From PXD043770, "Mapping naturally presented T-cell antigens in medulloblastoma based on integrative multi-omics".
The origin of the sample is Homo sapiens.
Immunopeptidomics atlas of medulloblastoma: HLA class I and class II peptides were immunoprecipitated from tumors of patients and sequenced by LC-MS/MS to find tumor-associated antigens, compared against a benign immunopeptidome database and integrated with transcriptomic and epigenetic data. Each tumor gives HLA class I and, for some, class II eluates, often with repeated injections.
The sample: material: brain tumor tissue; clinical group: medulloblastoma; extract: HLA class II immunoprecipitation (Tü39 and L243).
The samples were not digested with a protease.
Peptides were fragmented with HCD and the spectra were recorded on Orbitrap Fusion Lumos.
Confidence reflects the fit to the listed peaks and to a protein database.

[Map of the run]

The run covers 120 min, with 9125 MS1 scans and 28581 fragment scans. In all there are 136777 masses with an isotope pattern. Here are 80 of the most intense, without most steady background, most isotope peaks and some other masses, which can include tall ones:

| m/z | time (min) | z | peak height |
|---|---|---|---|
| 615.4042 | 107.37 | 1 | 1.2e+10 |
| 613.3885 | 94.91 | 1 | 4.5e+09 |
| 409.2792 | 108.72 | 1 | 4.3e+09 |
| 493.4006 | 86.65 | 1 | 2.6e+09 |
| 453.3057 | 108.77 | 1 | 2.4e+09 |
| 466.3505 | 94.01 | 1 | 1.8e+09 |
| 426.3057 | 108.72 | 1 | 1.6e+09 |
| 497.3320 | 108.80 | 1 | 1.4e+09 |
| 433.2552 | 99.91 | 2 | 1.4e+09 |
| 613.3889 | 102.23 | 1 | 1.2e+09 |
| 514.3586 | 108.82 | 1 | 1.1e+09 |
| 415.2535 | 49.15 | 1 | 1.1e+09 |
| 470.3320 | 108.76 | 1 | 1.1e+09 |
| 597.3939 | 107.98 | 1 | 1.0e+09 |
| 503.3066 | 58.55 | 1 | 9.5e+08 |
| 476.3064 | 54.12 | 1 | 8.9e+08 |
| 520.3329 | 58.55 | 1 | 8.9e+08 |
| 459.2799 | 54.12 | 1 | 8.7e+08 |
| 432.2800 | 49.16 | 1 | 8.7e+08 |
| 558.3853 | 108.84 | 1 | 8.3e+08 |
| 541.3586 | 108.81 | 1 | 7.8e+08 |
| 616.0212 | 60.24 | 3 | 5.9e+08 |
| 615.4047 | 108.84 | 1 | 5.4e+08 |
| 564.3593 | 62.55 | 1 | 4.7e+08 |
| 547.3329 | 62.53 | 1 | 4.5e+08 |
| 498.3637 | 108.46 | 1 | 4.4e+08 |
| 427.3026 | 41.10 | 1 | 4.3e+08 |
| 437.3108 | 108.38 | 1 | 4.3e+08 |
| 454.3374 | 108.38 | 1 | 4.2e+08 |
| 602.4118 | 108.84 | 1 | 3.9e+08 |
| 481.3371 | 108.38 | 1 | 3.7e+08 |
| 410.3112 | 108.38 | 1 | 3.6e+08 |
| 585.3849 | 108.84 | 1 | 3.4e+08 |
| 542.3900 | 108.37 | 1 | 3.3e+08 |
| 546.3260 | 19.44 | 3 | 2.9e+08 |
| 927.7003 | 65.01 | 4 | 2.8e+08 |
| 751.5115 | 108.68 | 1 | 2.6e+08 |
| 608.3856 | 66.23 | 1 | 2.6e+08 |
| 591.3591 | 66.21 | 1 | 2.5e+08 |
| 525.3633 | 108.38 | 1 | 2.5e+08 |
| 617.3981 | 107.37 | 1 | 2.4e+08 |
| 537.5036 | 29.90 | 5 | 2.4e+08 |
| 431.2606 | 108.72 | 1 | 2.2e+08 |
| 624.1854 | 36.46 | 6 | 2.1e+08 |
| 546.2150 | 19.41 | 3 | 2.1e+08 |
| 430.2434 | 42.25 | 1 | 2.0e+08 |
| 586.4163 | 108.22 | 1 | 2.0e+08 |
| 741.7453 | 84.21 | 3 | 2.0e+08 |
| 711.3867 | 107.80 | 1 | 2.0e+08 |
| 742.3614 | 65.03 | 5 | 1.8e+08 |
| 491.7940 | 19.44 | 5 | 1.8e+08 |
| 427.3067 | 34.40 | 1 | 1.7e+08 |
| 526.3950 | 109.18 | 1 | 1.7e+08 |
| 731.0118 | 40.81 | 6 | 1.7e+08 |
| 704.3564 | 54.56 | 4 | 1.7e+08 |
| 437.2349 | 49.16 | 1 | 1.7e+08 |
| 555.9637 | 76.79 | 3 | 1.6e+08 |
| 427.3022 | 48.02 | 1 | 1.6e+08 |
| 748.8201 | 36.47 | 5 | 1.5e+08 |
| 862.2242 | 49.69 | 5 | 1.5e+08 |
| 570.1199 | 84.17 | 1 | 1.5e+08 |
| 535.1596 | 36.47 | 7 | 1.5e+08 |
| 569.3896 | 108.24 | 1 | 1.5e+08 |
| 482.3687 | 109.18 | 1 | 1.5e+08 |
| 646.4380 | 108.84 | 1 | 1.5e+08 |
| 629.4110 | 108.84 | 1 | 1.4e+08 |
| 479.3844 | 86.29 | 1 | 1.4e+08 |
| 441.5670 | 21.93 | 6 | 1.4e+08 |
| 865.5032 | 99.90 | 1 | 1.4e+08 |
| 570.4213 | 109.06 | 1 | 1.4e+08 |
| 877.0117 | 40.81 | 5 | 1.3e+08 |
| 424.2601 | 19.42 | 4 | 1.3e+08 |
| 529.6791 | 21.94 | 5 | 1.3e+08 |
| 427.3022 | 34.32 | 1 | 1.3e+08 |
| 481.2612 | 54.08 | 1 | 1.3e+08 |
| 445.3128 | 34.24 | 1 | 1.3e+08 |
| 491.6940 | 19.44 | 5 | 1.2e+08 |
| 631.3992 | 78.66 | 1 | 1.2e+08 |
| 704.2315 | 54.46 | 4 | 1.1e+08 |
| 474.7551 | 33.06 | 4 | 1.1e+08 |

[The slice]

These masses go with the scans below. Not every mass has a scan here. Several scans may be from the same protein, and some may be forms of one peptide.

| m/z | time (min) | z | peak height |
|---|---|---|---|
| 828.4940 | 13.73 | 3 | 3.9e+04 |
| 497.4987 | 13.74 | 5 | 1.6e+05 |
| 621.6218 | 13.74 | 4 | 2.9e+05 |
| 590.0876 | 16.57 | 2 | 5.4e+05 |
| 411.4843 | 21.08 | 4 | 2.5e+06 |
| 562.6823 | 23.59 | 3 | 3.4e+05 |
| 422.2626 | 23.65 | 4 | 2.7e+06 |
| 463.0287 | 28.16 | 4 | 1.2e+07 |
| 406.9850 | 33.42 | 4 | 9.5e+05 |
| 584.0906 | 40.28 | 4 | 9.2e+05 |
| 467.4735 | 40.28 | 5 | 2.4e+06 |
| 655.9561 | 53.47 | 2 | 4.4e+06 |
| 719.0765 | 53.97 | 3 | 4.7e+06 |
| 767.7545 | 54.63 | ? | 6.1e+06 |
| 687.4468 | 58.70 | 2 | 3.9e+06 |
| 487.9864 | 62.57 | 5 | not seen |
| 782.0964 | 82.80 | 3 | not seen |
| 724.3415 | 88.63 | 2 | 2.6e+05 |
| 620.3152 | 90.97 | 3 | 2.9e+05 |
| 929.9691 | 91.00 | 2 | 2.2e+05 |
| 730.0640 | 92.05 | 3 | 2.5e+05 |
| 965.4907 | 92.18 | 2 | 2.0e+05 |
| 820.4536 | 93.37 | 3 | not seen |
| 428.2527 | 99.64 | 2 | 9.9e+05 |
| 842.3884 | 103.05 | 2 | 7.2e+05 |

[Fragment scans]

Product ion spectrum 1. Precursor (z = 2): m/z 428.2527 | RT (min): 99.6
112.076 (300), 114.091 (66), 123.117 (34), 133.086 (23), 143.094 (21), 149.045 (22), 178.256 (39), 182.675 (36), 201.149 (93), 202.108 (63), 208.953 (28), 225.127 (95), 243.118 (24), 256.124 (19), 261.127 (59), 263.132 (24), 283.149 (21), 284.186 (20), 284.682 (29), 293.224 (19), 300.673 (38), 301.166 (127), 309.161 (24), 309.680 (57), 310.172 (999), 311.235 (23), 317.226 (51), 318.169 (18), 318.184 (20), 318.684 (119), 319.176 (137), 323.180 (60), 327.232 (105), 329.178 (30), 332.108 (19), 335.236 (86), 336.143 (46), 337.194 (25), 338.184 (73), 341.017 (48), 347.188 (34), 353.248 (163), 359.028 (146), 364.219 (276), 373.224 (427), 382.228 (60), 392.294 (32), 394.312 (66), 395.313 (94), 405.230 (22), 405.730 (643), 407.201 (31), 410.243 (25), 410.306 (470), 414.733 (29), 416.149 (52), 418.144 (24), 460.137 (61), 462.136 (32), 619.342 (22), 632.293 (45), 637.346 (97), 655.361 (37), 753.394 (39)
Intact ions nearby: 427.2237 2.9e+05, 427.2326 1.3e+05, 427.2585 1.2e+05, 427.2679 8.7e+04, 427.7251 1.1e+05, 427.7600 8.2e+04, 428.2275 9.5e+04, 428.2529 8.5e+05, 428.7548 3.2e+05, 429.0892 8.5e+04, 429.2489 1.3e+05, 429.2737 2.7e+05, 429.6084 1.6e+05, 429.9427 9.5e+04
Peak labels: no ion series assigned
Match: no confident match

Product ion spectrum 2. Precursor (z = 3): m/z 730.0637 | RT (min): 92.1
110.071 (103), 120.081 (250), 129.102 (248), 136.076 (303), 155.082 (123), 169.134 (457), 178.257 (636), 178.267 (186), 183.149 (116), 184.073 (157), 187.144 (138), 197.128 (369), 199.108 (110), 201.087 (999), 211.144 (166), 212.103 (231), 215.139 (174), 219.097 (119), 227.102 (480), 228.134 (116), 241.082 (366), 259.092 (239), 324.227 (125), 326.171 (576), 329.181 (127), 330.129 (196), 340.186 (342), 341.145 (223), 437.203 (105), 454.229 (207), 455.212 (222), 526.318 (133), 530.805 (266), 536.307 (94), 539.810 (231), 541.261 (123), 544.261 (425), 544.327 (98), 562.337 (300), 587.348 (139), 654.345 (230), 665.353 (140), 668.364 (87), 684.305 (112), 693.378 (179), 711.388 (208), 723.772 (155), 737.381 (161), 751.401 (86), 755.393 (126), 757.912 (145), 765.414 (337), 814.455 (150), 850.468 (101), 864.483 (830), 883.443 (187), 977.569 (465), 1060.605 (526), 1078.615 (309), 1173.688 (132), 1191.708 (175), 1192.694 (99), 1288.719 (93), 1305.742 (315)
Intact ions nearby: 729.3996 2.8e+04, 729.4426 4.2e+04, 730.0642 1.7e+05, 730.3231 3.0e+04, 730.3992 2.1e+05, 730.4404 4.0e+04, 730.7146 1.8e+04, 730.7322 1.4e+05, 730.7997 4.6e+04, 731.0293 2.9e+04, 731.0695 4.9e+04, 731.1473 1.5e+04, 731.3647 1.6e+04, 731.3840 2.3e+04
Peak labels: a2 183.15; y2-H2O 201.09; b2 211.14; y2 219.10; b3 324.23; internal PVE 326.17; internal TIN 329.18; y3-H2O 330.13; internal IPE 340.19; internal NPE 341.15; internal INPE 454.23; internal PVEE 455.21; internal PELPV 536.31; internal PESQV 541.26; y5 544.26; internal PESQVI 654.35; internal PELPVE 665.35; b7 765.41; b8 864.48; y8 883.44; b9 977.57; b10-H2O 1060.61; b10 1078.62; b11-H2O 1173.69; b11 1191.71; b12-NH3 1288.72; b12 1305.74
Match: LPIPESQVITINPELPVEEA (firm)
Protein: 6-phosphogluconolactonase (PGLS, O95336)

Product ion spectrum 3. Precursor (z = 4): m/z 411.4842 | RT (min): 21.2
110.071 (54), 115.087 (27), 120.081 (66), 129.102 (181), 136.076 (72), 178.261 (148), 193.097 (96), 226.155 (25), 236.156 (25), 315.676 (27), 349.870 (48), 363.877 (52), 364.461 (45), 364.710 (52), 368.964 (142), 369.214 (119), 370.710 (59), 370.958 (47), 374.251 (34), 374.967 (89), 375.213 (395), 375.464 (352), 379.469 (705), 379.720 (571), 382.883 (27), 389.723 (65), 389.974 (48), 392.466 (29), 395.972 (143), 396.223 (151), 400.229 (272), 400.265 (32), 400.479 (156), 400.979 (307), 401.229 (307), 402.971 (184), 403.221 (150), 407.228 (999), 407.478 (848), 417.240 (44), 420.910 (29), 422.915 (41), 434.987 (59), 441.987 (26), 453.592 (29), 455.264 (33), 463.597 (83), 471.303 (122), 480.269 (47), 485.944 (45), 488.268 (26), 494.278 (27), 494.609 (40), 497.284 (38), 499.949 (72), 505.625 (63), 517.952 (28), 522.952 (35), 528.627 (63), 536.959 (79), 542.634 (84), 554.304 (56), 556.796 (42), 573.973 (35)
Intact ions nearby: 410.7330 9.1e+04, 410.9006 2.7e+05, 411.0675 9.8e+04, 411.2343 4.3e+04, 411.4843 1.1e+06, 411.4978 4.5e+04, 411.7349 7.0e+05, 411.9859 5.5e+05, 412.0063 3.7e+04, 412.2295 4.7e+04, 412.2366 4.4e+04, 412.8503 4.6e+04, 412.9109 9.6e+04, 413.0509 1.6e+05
Peak labels: no ion series assigned
Match: none found

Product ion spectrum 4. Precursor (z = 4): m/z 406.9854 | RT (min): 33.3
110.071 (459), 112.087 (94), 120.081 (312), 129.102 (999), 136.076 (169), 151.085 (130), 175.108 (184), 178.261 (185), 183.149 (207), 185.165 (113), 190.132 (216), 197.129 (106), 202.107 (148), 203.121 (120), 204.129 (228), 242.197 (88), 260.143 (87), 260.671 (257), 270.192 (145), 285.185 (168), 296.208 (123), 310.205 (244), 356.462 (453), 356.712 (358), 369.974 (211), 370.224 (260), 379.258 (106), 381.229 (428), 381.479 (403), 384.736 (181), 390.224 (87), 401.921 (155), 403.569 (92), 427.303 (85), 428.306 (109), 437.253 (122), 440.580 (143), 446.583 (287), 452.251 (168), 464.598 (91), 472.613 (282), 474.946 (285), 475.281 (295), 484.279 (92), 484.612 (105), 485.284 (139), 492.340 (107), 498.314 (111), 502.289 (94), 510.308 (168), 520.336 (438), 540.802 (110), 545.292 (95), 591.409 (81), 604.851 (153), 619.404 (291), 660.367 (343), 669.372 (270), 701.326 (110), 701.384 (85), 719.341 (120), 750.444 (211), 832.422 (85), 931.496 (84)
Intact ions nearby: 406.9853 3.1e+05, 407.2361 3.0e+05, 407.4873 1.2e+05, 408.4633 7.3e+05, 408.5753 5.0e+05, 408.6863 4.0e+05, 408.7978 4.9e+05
Peak labels: immonium H 110.07; immonium R-NH3 112.09; y2 175.11; b3^2 204.13; a2 242.20; b4^2 260.67; b2 270.19; b5^2 310.21; a3 379.26; b3-NH3 390.22; b10^3 403.57; b11^3 446.58; b12^3 484.28; b12^3 M+1 484.61; a4 492.34; b4 520.34; b9^2 540.80; a5 591.41; b10^2 604.85; b5 619.40; b11^2 669.37; b6 750.44
Match: RIHIVMKSDKEIVG (firm)
Protein: U6 snRNA-associated Sm-like protein LSm5 (LSM5, Q9Y4Y9)

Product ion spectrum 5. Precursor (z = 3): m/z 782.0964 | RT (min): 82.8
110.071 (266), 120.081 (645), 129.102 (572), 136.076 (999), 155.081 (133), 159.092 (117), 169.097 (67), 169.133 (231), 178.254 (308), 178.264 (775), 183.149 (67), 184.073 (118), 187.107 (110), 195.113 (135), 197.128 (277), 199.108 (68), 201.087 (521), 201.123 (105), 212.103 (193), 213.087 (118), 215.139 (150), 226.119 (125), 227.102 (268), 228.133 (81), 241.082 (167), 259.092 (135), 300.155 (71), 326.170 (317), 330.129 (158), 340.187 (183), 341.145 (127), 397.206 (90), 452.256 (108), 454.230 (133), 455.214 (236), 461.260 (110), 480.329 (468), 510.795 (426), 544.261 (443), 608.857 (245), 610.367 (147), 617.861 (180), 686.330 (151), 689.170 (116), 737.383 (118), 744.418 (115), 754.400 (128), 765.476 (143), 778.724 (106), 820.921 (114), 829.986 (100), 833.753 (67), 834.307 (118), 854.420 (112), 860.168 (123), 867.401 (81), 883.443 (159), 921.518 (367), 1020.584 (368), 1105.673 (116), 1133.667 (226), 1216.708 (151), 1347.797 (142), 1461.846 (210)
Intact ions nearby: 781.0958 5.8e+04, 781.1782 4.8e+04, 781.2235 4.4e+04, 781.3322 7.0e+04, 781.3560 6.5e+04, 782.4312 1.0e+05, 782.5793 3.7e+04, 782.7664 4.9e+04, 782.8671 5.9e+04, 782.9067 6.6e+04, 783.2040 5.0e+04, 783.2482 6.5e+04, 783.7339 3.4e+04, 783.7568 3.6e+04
Compared with scan 2, the neutral mass is about 156.10 Da heavier. Shared peaks include scan 2's y5 and y8. Moved by the same mass: scan 2's b3 to 480.33 (b4 here), b7 to 921.52 (b8 here), b8 to 1020.58 (b9 here), b9 to 1133.67 (b10 here), b11 to 1347.80 (b12 here).
Peak labels: y2-H2O 201.09; internal PVE 326.17; y3-H2O 330.13; internal IPE 340.19; internal NPE 341.15; b8-H2O^2 452.26; internal INPE 454.23; internal PVEE 455.21; b8^2 461.26; b4 480.33; b9^2 510.80; y5 544.26; b11-H2O^2 608.86; b11^2 617.86; y8 883.44; b8 921.52; b9 1020.58; a10 1105.67; b10 1133.67; b11-H2O 1216.71; b12 1347.80; b13 1461.85
Match: RLPIPESQVITINPELPVEEA (good)
Protein: 6-phosphogluconolactonase (PGLS, O95336)

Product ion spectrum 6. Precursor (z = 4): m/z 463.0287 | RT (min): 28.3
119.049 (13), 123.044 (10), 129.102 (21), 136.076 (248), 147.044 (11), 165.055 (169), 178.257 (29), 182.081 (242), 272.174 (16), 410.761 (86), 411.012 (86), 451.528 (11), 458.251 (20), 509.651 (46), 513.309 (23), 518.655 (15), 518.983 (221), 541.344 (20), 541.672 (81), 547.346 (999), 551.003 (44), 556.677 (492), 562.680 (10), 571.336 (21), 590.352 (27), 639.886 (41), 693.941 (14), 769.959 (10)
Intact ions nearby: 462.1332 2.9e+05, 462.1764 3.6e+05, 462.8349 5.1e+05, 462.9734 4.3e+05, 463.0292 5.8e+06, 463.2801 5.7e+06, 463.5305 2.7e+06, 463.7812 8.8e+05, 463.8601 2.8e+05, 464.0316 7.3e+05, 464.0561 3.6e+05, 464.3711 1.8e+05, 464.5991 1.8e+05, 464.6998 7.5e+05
Peak labels: immonium Y 136.08; y1 182.08; b4 458.25; b14^3 518.98; b15^3 556.68; b5 571.34; y10^2 590.35; y11^2 639.89; y13^2 769.96
Match: PRGFLVKRTKRTGGLY (good)
Protein: Insulinoma-associated protein 2 (INSM2, Q96T92)

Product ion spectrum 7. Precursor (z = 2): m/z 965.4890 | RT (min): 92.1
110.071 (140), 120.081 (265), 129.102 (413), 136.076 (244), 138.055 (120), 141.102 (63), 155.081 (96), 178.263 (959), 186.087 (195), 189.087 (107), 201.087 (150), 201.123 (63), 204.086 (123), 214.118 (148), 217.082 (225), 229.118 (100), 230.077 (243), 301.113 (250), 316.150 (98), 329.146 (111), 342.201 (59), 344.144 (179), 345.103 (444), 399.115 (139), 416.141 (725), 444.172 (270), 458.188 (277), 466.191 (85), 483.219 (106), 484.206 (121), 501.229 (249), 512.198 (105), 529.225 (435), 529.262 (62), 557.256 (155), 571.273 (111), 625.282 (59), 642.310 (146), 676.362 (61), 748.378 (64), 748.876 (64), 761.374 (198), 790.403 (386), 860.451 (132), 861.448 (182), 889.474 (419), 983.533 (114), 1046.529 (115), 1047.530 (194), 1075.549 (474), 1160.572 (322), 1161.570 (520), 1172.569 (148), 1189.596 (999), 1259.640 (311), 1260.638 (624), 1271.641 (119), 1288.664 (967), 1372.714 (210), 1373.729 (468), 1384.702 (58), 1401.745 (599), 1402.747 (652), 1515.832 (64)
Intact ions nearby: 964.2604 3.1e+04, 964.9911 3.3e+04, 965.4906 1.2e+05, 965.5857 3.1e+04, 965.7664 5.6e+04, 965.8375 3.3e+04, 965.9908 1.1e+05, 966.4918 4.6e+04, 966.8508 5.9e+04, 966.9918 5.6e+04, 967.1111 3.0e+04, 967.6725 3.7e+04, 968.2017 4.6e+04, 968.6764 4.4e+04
Peak labels: b2 186.09; y2-H2O 201.09; b3 301.11; internal DII 342.20; internal DDI 344.14; internal NDD 345.10; b4-NH3 399.12; b4 416.14; internal NDDI 458.19; a5 501.23; b5-NH3 512.20; b5 529.23; b6-NH3 625.28; b6 642.31; y6 676.36; y7 790.40; y8 889.47; y9 1075.55; y10-NH3 1172.57; y10 1189.60; y11-NH3 1271.64; y11 1288.66; y12 1401.75; y12 M+1 1402.75
Match: ANDDIIVNWVNRTLSEA (firm)
Protein: Plastin-3 (PLS3, P13797)

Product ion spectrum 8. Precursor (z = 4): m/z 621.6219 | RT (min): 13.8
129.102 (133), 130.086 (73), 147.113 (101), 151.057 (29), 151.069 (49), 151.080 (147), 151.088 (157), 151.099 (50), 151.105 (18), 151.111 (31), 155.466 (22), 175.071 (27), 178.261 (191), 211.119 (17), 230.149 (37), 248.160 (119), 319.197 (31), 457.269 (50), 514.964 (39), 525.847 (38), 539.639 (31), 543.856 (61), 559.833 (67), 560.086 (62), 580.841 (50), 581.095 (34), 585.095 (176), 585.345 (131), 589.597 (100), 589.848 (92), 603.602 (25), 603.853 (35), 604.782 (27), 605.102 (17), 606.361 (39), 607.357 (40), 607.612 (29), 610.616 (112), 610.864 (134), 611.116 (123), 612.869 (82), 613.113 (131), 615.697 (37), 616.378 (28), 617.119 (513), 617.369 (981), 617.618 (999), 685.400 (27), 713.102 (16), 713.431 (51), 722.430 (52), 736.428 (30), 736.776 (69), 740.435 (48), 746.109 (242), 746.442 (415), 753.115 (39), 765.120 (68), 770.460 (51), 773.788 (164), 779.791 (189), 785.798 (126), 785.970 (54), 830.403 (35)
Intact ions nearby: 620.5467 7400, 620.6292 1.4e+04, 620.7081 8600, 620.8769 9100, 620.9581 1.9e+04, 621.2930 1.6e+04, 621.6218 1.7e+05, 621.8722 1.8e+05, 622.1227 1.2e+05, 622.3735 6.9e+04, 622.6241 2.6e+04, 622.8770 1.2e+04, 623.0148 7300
Peak labels: y1-H2O 129.10; y1-NH3 130.09; y1 147.11; y3-H2O^2 151.10; b2-NH3 211.12; y6^3 230.15; y2 248.16; y3 319.20; b8^2 457.27; b15^3 514.96; b5 585.35; precursor-H2O^4 617.12; precursor-NH3^4 617.37; precursor-NH3^4 M+1 617.62; b20^3 722.43; b14^2 736.43; b21^3 746.11; b21^3 M+1 746.44; b22^3 779.79; y15^2 785.97
Match: ARTKQTARKSTGGKAPRKQLATK (good)
Protein: Histone H3.3 (H3-3A, P84243) (or a close relative)

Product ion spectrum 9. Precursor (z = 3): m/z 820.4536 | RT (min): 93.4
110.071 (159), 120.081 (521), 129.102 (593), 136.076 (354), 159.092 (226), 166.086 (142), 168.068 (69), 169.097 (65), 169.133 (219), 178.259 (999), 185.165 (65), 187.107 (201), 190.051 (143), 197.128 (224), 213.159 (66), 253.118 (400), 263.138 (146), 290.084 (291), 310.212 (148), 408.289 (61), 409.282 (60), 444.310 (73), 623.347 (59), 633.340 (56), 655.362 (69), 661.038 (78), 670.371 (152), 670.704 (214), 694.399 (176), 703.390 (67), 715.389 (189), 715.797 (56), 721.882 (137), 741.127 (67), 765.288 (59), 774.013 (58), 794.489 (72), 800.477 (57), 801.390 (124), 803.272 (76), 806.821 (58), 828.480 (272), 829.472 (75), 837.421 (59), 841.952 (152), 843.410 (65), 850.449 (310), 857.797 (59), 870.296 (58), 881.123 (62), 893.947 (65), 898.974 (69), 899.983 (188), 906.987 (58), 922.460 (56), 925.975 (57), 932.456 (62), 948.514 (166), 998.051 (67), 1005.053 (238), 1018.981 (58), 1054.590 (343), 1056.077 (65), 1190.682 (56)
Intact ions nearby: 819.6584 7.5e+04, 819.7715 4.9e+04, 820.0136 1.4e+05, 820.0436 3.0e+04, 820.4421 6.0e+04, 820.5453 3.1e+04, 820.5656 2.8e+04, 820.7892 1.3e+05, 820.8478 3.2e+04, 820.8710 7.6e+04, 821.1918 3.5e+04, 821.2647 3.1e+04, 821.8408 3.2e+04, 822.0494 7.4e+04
Peak labels: immonium F 120.08; immonium W 159.09; y1 166.09; y2 253.12; internal PVL 310.21; internal PVLV 409.28; b12-H2O^2 655.36; b7 715.39; b13^2 721.88; a8 800.48; b8 828.48; b15^2 850.45; b16^2 898.97; b17^2 948.51; b18^2 1005.05; b19^2 1054.59
Match: (+42.01)-AARVGAFLKNAWDKEPVLVVSF (good)
Protein: NADH dehydrogenase [ubiquinone] 1 alpha subcomplex subunit 3 (NDUFA3, O95167)

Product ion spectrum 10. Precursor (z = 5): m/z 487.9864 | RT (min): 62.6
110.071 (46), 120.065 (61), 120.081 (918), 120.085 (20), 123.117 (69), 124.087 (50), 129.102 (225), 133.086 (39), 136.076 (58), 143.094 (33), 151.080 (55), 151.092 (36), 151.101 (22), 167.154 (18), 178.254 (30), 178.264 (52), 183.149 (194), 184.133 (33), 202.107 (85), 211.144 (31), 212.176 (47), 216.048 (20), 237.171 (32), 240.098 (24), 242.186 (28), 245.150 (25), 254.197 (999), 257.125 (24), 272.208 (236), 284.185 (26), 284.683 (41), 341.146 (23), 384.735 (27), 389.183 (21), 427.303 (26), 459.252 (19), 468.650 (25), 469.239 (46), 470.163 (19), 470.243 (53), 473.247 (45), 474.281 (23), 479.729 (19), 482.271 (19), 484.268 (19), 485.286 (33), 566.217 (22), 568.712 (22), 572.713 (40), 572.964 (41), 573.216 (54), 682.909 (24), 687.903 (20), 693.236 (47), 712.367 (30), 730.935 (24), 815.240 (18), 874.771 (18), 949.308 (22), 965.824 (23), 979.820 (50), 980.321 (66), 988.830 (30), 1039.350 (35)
Peak labels: no ion series assigned
Match: none found

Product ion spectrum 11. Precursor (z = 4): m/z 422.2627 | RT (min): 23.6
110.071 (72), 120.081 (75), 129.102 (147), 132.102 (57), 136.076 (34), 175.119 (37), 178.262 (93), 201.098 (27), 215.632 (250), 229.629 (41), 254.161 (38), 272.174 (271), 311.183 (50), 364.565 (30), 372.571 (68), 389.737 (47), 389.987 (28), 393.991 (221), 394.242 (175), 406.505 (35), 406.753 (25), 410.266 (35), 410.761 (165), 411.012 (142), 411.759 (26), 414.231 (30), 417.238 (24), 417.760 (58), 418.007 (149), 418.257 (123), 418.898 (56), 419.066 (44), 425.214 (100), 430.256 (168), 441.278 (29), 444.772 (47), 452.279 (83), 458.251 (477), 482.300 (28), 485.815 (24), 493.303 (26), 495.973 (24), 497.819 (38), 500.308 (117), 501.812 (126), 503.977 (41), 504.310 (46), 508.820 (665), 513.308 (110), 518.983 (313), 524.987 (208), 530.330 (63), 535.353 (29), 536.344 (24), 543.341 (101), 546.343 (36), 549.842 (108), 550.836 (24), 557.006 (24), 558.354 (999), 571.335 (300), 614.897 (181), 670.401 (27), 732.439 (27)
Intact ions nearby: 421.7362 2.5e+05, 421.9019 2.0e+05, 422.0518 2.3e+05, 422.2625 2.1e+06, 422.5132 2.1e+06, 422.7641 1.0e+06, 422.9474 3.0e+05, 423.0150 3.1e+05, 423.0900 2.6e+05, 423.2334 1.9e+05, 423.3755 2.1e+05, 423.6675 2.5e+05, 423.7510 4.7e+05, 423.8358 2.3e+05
Relative to scan 6, this peptide measures about 163.06 Da lighter. Shared peaks include that scan's b4, b5 and b14^3. Moved by the same mass, divided by the ion's charge: scan 6's y10^2 to 508.82 (y9^2 here), y11^2 to 558.35 (y10^2 here).
Peak labels: immonium F 120.08; y1 132.10; b4^2 229.63; b2 254.16; b3 311.18; y10^3 372.57; y11^3 410.27; precursor-H2O^4 417.76; precursor-NH3^4 418.01; precursor-NH3^4 M+1 418.26; a4 430.26; y8^2 444.77; b4 458.25; y9-NH3^2 500.31; y9^2 508.82; b14^3 518.98; y14^3 530.33; a5 543.34; y10-NH3^2 549.84; y10^2 558.35; b5 571.34; y11^2 614.90; b6 670.40; y7 732.44
Match: PRGFLVKRTKRTGGL (firm)
Protein: Insulinoma-associated protein 2 (INSM2, Q96T92)

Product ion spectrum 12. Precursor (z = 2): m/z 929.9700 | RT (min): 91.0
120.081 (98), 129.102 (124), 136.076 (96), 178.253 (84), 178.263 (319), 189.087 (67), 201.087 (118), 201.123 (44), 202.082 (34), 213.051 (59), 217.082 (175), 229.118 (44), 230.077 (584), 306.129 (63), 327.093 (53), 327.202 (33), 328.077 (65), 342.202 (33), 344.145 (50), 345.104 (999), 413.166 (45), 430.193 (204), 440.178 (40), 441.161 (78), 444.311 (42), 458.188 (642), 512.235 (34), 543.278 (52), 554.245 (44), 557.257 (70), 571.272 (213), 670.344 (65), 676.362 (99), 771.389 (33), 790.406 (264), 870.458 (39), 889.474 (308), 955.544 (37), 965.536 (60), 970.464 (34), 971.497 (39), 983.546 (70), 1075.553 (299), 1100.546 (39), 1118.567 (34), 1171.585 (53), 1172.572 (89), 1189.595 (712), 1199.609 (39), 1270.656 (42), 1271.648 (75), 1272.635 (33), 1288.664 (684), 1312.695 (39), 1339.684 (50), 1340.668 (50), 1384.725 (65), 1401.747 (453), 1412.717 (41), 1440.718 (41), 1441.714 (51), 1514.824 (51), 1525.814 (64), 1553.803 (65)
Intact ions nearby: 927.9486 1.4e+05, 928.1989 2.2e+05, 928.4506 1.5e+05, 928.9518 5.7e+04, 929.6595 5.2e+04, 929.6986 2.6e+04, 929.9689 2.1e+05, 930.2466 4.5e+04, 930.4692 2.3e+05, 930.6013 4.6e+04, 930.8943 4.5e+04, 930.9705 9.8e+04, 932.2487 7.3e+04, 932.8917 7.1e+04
Relative to scan 7, this peptide measures about 71.04 Da lighter. The peaks in common include scan 7's y6, y7, y8, y9, y10, y11 and y12. Moved by the same mass: that scan's b3 to 230.08 (b2 here), b4 to 345.10 (b3 here), b5 to 458.19 (b4 here), b6 to 571.27 (b5 here).
Peak labels: internal SE-CO 189.09; y2-H2O 201.09; internal LS 201.12; a2 202.08; b2-NH3 213.05; internal SE 217.08; internal DI 229.12; b2 230.08; y3 306.13; b3-H2O 327.09; internal IVN 327.20; b3-NH3 328.08; internal DII 342.20; internal DDI 344.15; b3 345.10; a4 430.19; b4-H2O 440.18; b4-NH3 441.16; b4 458.19; a5 543.28; b5-NH3 554.25; b5 571.27; b6 670.34; y6 676.36; y7 790.41; y8 889.47; b8 970.46; y9 1075.55; y10-H2O 1171.59; y10-NH3 1172.57; y10 1189.60; y11-H2O 1270.66; y11-NH3 1271.65; y11 1288.66; b11 1339.68; y12-NH3 1384.73; y12 1401.75; b12 1440.72; b12 M+1 1441.71; y13 1514.82; a13 1525.81; b13 1553.80
Match: NDDIIVNWVNRTLSEA (firm)
Protein: Plastin-3 (PLS3, P13797)

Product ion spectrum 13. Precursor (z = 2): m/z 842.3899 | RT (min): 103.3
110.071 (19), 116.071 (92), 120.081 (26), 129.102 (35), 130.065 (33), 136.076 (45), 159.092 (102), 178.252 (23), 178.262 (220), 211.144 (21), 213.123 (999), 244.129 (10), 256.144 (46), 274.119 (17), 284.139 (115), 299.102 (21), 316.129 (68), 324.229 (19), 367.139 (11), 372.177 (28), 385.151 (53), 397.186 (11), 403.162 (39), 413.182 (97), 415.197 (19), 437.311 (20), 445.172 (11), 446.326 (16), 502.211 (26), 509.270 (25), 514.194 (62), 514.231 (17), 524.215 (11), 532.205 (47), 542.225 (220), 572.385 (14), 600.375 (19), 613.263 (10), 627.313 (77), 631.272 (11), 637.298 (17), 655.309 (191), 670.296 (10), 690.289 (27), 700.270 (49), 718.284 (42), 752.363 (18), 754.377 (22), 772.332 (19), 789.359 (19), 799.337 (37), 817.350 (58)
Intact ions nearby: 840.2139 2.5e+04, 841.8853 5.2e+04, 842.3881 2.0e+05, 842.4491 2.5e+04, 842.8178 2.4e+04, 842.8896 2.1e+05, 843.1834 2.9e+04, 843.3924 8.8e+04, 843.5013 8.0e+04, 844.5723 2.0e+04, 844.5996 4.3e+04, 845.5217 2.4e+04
Peak labels: y1 116.07; immonium W 159.09; internal LP 211.14; y2 213.12; internal PW-CO 256.14; internal SW 274.12; internal PW 284.14; internal WE 316.13; internal EEL 372.18; b3-H2O 385.15; internal EWV-H2O 397.19; b3 403.16; internal PWE 413.18; internal EWV 415.20; internal WEE 445.17; internal WEW 502.21; b4-H2O 514.19; b4 532.21; internal PWEE 542.23; internal PWEEL 655.31; a5 690.29; b5-H2O 700.27; b5 718.28; y6-H2O 752.36; a6 789.36; b6-H2O 799.34; b6 817.35
Match: ESWEWVPWEELPP (firm)
Protein: Nucleotide triphosphate diphosphatase NUDT15 (NUDT15, Q9NV35)

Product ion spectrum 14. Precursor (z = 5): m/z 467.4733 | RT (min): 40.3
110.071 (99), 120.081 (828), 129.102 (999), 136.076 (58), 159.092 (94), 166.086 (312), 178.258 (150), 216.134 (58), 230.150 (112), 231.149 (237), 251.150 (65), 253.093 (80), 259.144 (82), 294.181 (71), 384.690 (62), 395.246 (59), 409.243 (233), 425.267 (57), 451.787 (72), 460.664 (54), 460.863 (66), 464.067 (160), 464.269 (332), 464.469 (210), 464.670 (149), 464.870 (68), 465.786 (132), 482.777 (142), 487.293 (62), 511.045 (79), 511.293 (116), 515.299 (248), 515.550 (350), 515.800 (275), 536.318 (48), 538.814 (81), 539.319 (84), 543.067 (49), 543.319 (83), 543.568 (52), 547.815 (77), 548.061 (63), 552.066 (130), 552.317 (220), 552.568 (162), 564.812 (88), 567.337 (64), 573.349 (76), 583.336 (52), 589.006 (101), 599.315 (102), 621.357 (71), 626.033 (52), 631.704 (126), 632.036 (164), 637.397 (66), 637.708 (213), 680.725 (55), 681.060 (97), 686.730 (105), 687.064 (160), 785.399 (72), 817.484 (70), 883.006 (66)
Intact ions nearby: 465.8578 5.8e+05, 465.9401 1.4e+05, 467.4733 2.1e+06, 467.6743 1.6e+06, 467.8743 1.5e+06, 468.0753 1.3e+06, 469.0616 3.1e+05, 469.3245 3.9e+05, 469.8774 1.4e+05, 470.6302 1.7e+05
Peak labels: immonium H 110.07; immonium F 120.08; immonium W 159.09; y1 166.09; b2-NH3 259.14; y2 294.18; y6-NH3^2 384.69; precursor-NH3^5 464.07; precursor-NH3^5 M+1 464.27; precursor-NH3^5 M+2 464.47; precursor-NH3^5 M+3 464.67; y9^2 564.81; internal PGRQK 567.34; y14^3 583.34; y5 599.32; y10^2 621.36; b17^3 680.73; b17^3 M+1 681.06; y17^3 686.73; y17^3 M+1 687.06; y6 785.40
Match: KFPGRQKIHISKKWGFTKF (good)
Protein: Ribosomal protein uL16-like (RPL10L, Q96L21) (or a close relative)

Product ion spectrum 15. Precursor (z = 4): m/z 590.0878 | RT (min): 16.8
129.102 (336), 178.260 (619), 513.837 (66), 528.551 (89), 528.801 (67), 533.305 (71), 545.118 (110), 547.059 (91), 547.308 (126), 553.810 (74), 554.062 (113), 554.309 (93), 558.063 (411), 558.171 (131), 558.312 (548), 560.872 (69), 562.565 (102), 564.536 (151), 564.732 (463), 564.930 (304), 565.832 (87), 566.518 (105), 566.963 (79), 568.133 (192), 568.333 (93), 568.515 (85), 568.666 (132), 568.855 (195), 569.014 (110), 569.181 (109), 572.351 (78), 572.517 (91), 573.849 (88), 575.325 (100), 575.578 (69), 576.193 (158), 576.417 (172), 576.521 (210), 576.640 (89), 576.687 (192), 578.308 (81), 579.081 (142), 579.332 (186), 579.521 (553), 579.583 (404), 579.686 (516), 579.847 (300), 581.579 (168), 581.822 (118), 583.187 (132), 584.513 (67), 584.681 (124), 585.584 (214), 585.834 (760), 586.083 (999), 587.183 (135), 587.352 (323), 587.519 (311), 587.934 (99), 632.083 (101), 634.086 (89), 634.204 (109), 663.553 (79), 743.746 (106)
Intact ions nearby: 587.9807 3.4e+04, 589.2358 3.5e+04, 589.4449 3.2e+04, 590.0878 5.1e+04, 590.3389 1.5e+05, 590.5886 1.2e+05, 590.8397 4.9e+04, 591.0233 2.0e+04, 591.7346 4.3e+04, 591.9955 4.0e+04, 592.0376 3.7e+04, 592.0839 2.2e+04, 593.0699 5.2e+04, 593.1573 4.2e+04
Peak labels: no ion series assigned
Match: no confident match

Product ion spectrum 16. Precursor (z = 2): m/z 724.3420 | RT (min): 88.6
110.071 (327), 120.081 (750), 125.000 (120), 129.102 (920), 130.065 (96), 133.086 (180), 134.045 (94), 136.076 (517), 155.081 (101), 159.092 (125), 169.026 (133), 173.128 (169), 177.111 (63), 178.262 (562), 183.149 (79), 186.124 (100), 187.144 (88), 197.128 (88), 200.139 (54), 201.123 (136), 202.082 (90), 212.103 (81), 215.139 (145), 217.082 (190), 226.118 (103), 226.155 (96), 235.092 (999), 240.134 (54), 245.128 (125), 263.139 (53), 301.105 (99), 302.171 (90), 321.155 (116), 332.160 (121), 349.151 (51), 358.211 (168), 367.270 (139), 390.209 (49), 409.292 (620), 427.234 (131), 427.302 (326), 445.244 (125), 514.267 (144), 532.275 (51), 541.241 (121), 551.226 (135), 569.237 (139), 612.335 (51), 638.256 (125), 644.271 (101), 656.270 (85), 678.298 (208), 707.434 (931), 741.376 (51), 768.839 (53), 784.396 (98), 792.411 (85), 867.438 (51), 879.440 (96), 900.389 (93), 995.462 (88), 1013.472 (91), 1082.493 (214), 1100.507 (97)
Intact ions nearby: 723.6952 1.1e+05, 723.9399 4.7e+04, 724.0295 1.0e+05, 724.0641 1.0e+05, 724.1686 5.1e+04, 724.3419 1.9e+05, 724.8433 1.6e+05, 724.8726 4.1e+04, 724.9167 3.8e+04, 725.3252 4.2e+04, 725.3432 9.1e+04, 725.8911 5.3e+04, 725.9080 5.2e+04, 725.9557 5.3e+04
Peak labels: immonium F 120.08; y1 134.05; immonium Y 136.08; b3 202.08; y2-H2O 217.08; y2 235.09; internal SIT 302.17; a4 321.16; internal SPF 332.16; b4 349.15; internal PFL 358.21; internal SPFL 445.24; a6 541.24; b6-H2O 551.23; b6 569.24; b7-H2O 638.26; b7 656.27; y7 792.41; y8 879.44; b9 900.39; b10-H2O 995.46; b10 1013.47; b11-H2O 1082.49; b11 1100.51
Match: SGGFGYSPFLSITD (firm)
Protein: Myeloid leukemia factor 2 (MLF2, Q15773)

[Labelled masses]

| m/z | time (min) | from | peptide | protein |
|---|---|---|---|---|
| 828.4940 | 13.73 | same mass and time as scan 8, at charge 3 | ARTKQTARKSTGGKAPRKQLATK | H3-3A (or a close relative) |
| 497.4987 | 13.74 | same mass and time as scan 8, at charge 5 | ARTKQTARKSTGGKAPRKQLATK | H3-3A (or a close relative) |
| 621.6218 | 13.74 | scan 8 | ARTKQTARKSTGGKAPRKQLATK | H3-3A (or a close relative) |
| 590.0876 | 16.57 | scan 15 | not assigned | - |
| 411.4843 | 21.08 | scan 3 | not assigned | - |
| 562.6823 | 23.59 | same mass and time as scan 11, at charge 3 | PRGFLVKRTKRTGGL | INSM2 |
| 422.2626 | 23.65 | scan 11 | PRGFLVKRTKRTGGL | INSM2 |
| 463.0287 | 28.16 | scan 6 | PRGFLVKRTKRTGGLY | INSM2 |
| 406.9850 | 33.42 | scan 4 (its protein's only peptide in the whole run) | RIHIVMKSDKEIVG | LSM5 (rests on one peptide) |
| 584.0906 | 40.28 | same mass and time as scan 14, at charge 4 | KFPGRQKIHISKKWGFTKF | RPL10L (or a close relative) |
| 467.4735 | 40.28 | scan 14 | KFPGRQKIHISKKWGFTKF | RPL10L (or a close relative) |
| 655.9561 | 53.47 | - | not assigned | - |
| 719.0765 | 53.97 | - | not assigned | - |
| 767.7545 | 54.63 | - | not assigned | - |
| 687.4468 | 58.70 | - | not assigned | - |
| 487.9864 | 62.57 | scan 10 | not assigned | - |
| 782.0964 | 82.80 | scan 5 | RLPIPESQVITINPELPVEEA | PGLS |
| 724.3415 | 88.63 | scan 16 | SGGFGYSPFLSITD | MLF2 |
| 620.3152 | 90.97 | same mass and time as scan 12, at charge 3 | NDDIIVNWVNRTLSEA | PLS3 |
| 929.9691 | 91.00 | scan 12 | NDDIIVNWVNRTLSEA | PLS3 |
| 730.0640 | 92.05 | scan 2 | LPIPESQVITINPELPVEEA | PGLS |
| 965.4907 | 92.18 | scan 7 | ANDDIIVNWVNRTLSEA | PLS3 |
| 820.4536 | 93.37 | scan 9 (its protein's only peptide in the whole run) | (+42.01)-AARVGAFLKNAWDKEPVLVVSF | NDUFA3 (rests on one peptide) |
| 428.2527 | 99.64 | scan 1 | not assigned | - |
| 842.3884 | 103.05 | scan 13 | ESWEWVPWEELPP | NUDT15 |

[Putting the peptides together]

- Scans 2 and 5: 2 peptides of 6-phosphogluconolactonase (PGLS, O95336). These scans cover residues 102-122 of its 258 residues.
- Scans 6 and 11: 2 peptides of Insulinoma-associated protein 2 (INSM2, Q96T92). These scans cover residues 2-17 of its 566 residues.
- Scans 7 and 12: 2 peptides of Plastin-3 (PLS3, P13797). These scans cover residues 519-535 of its 630 residues.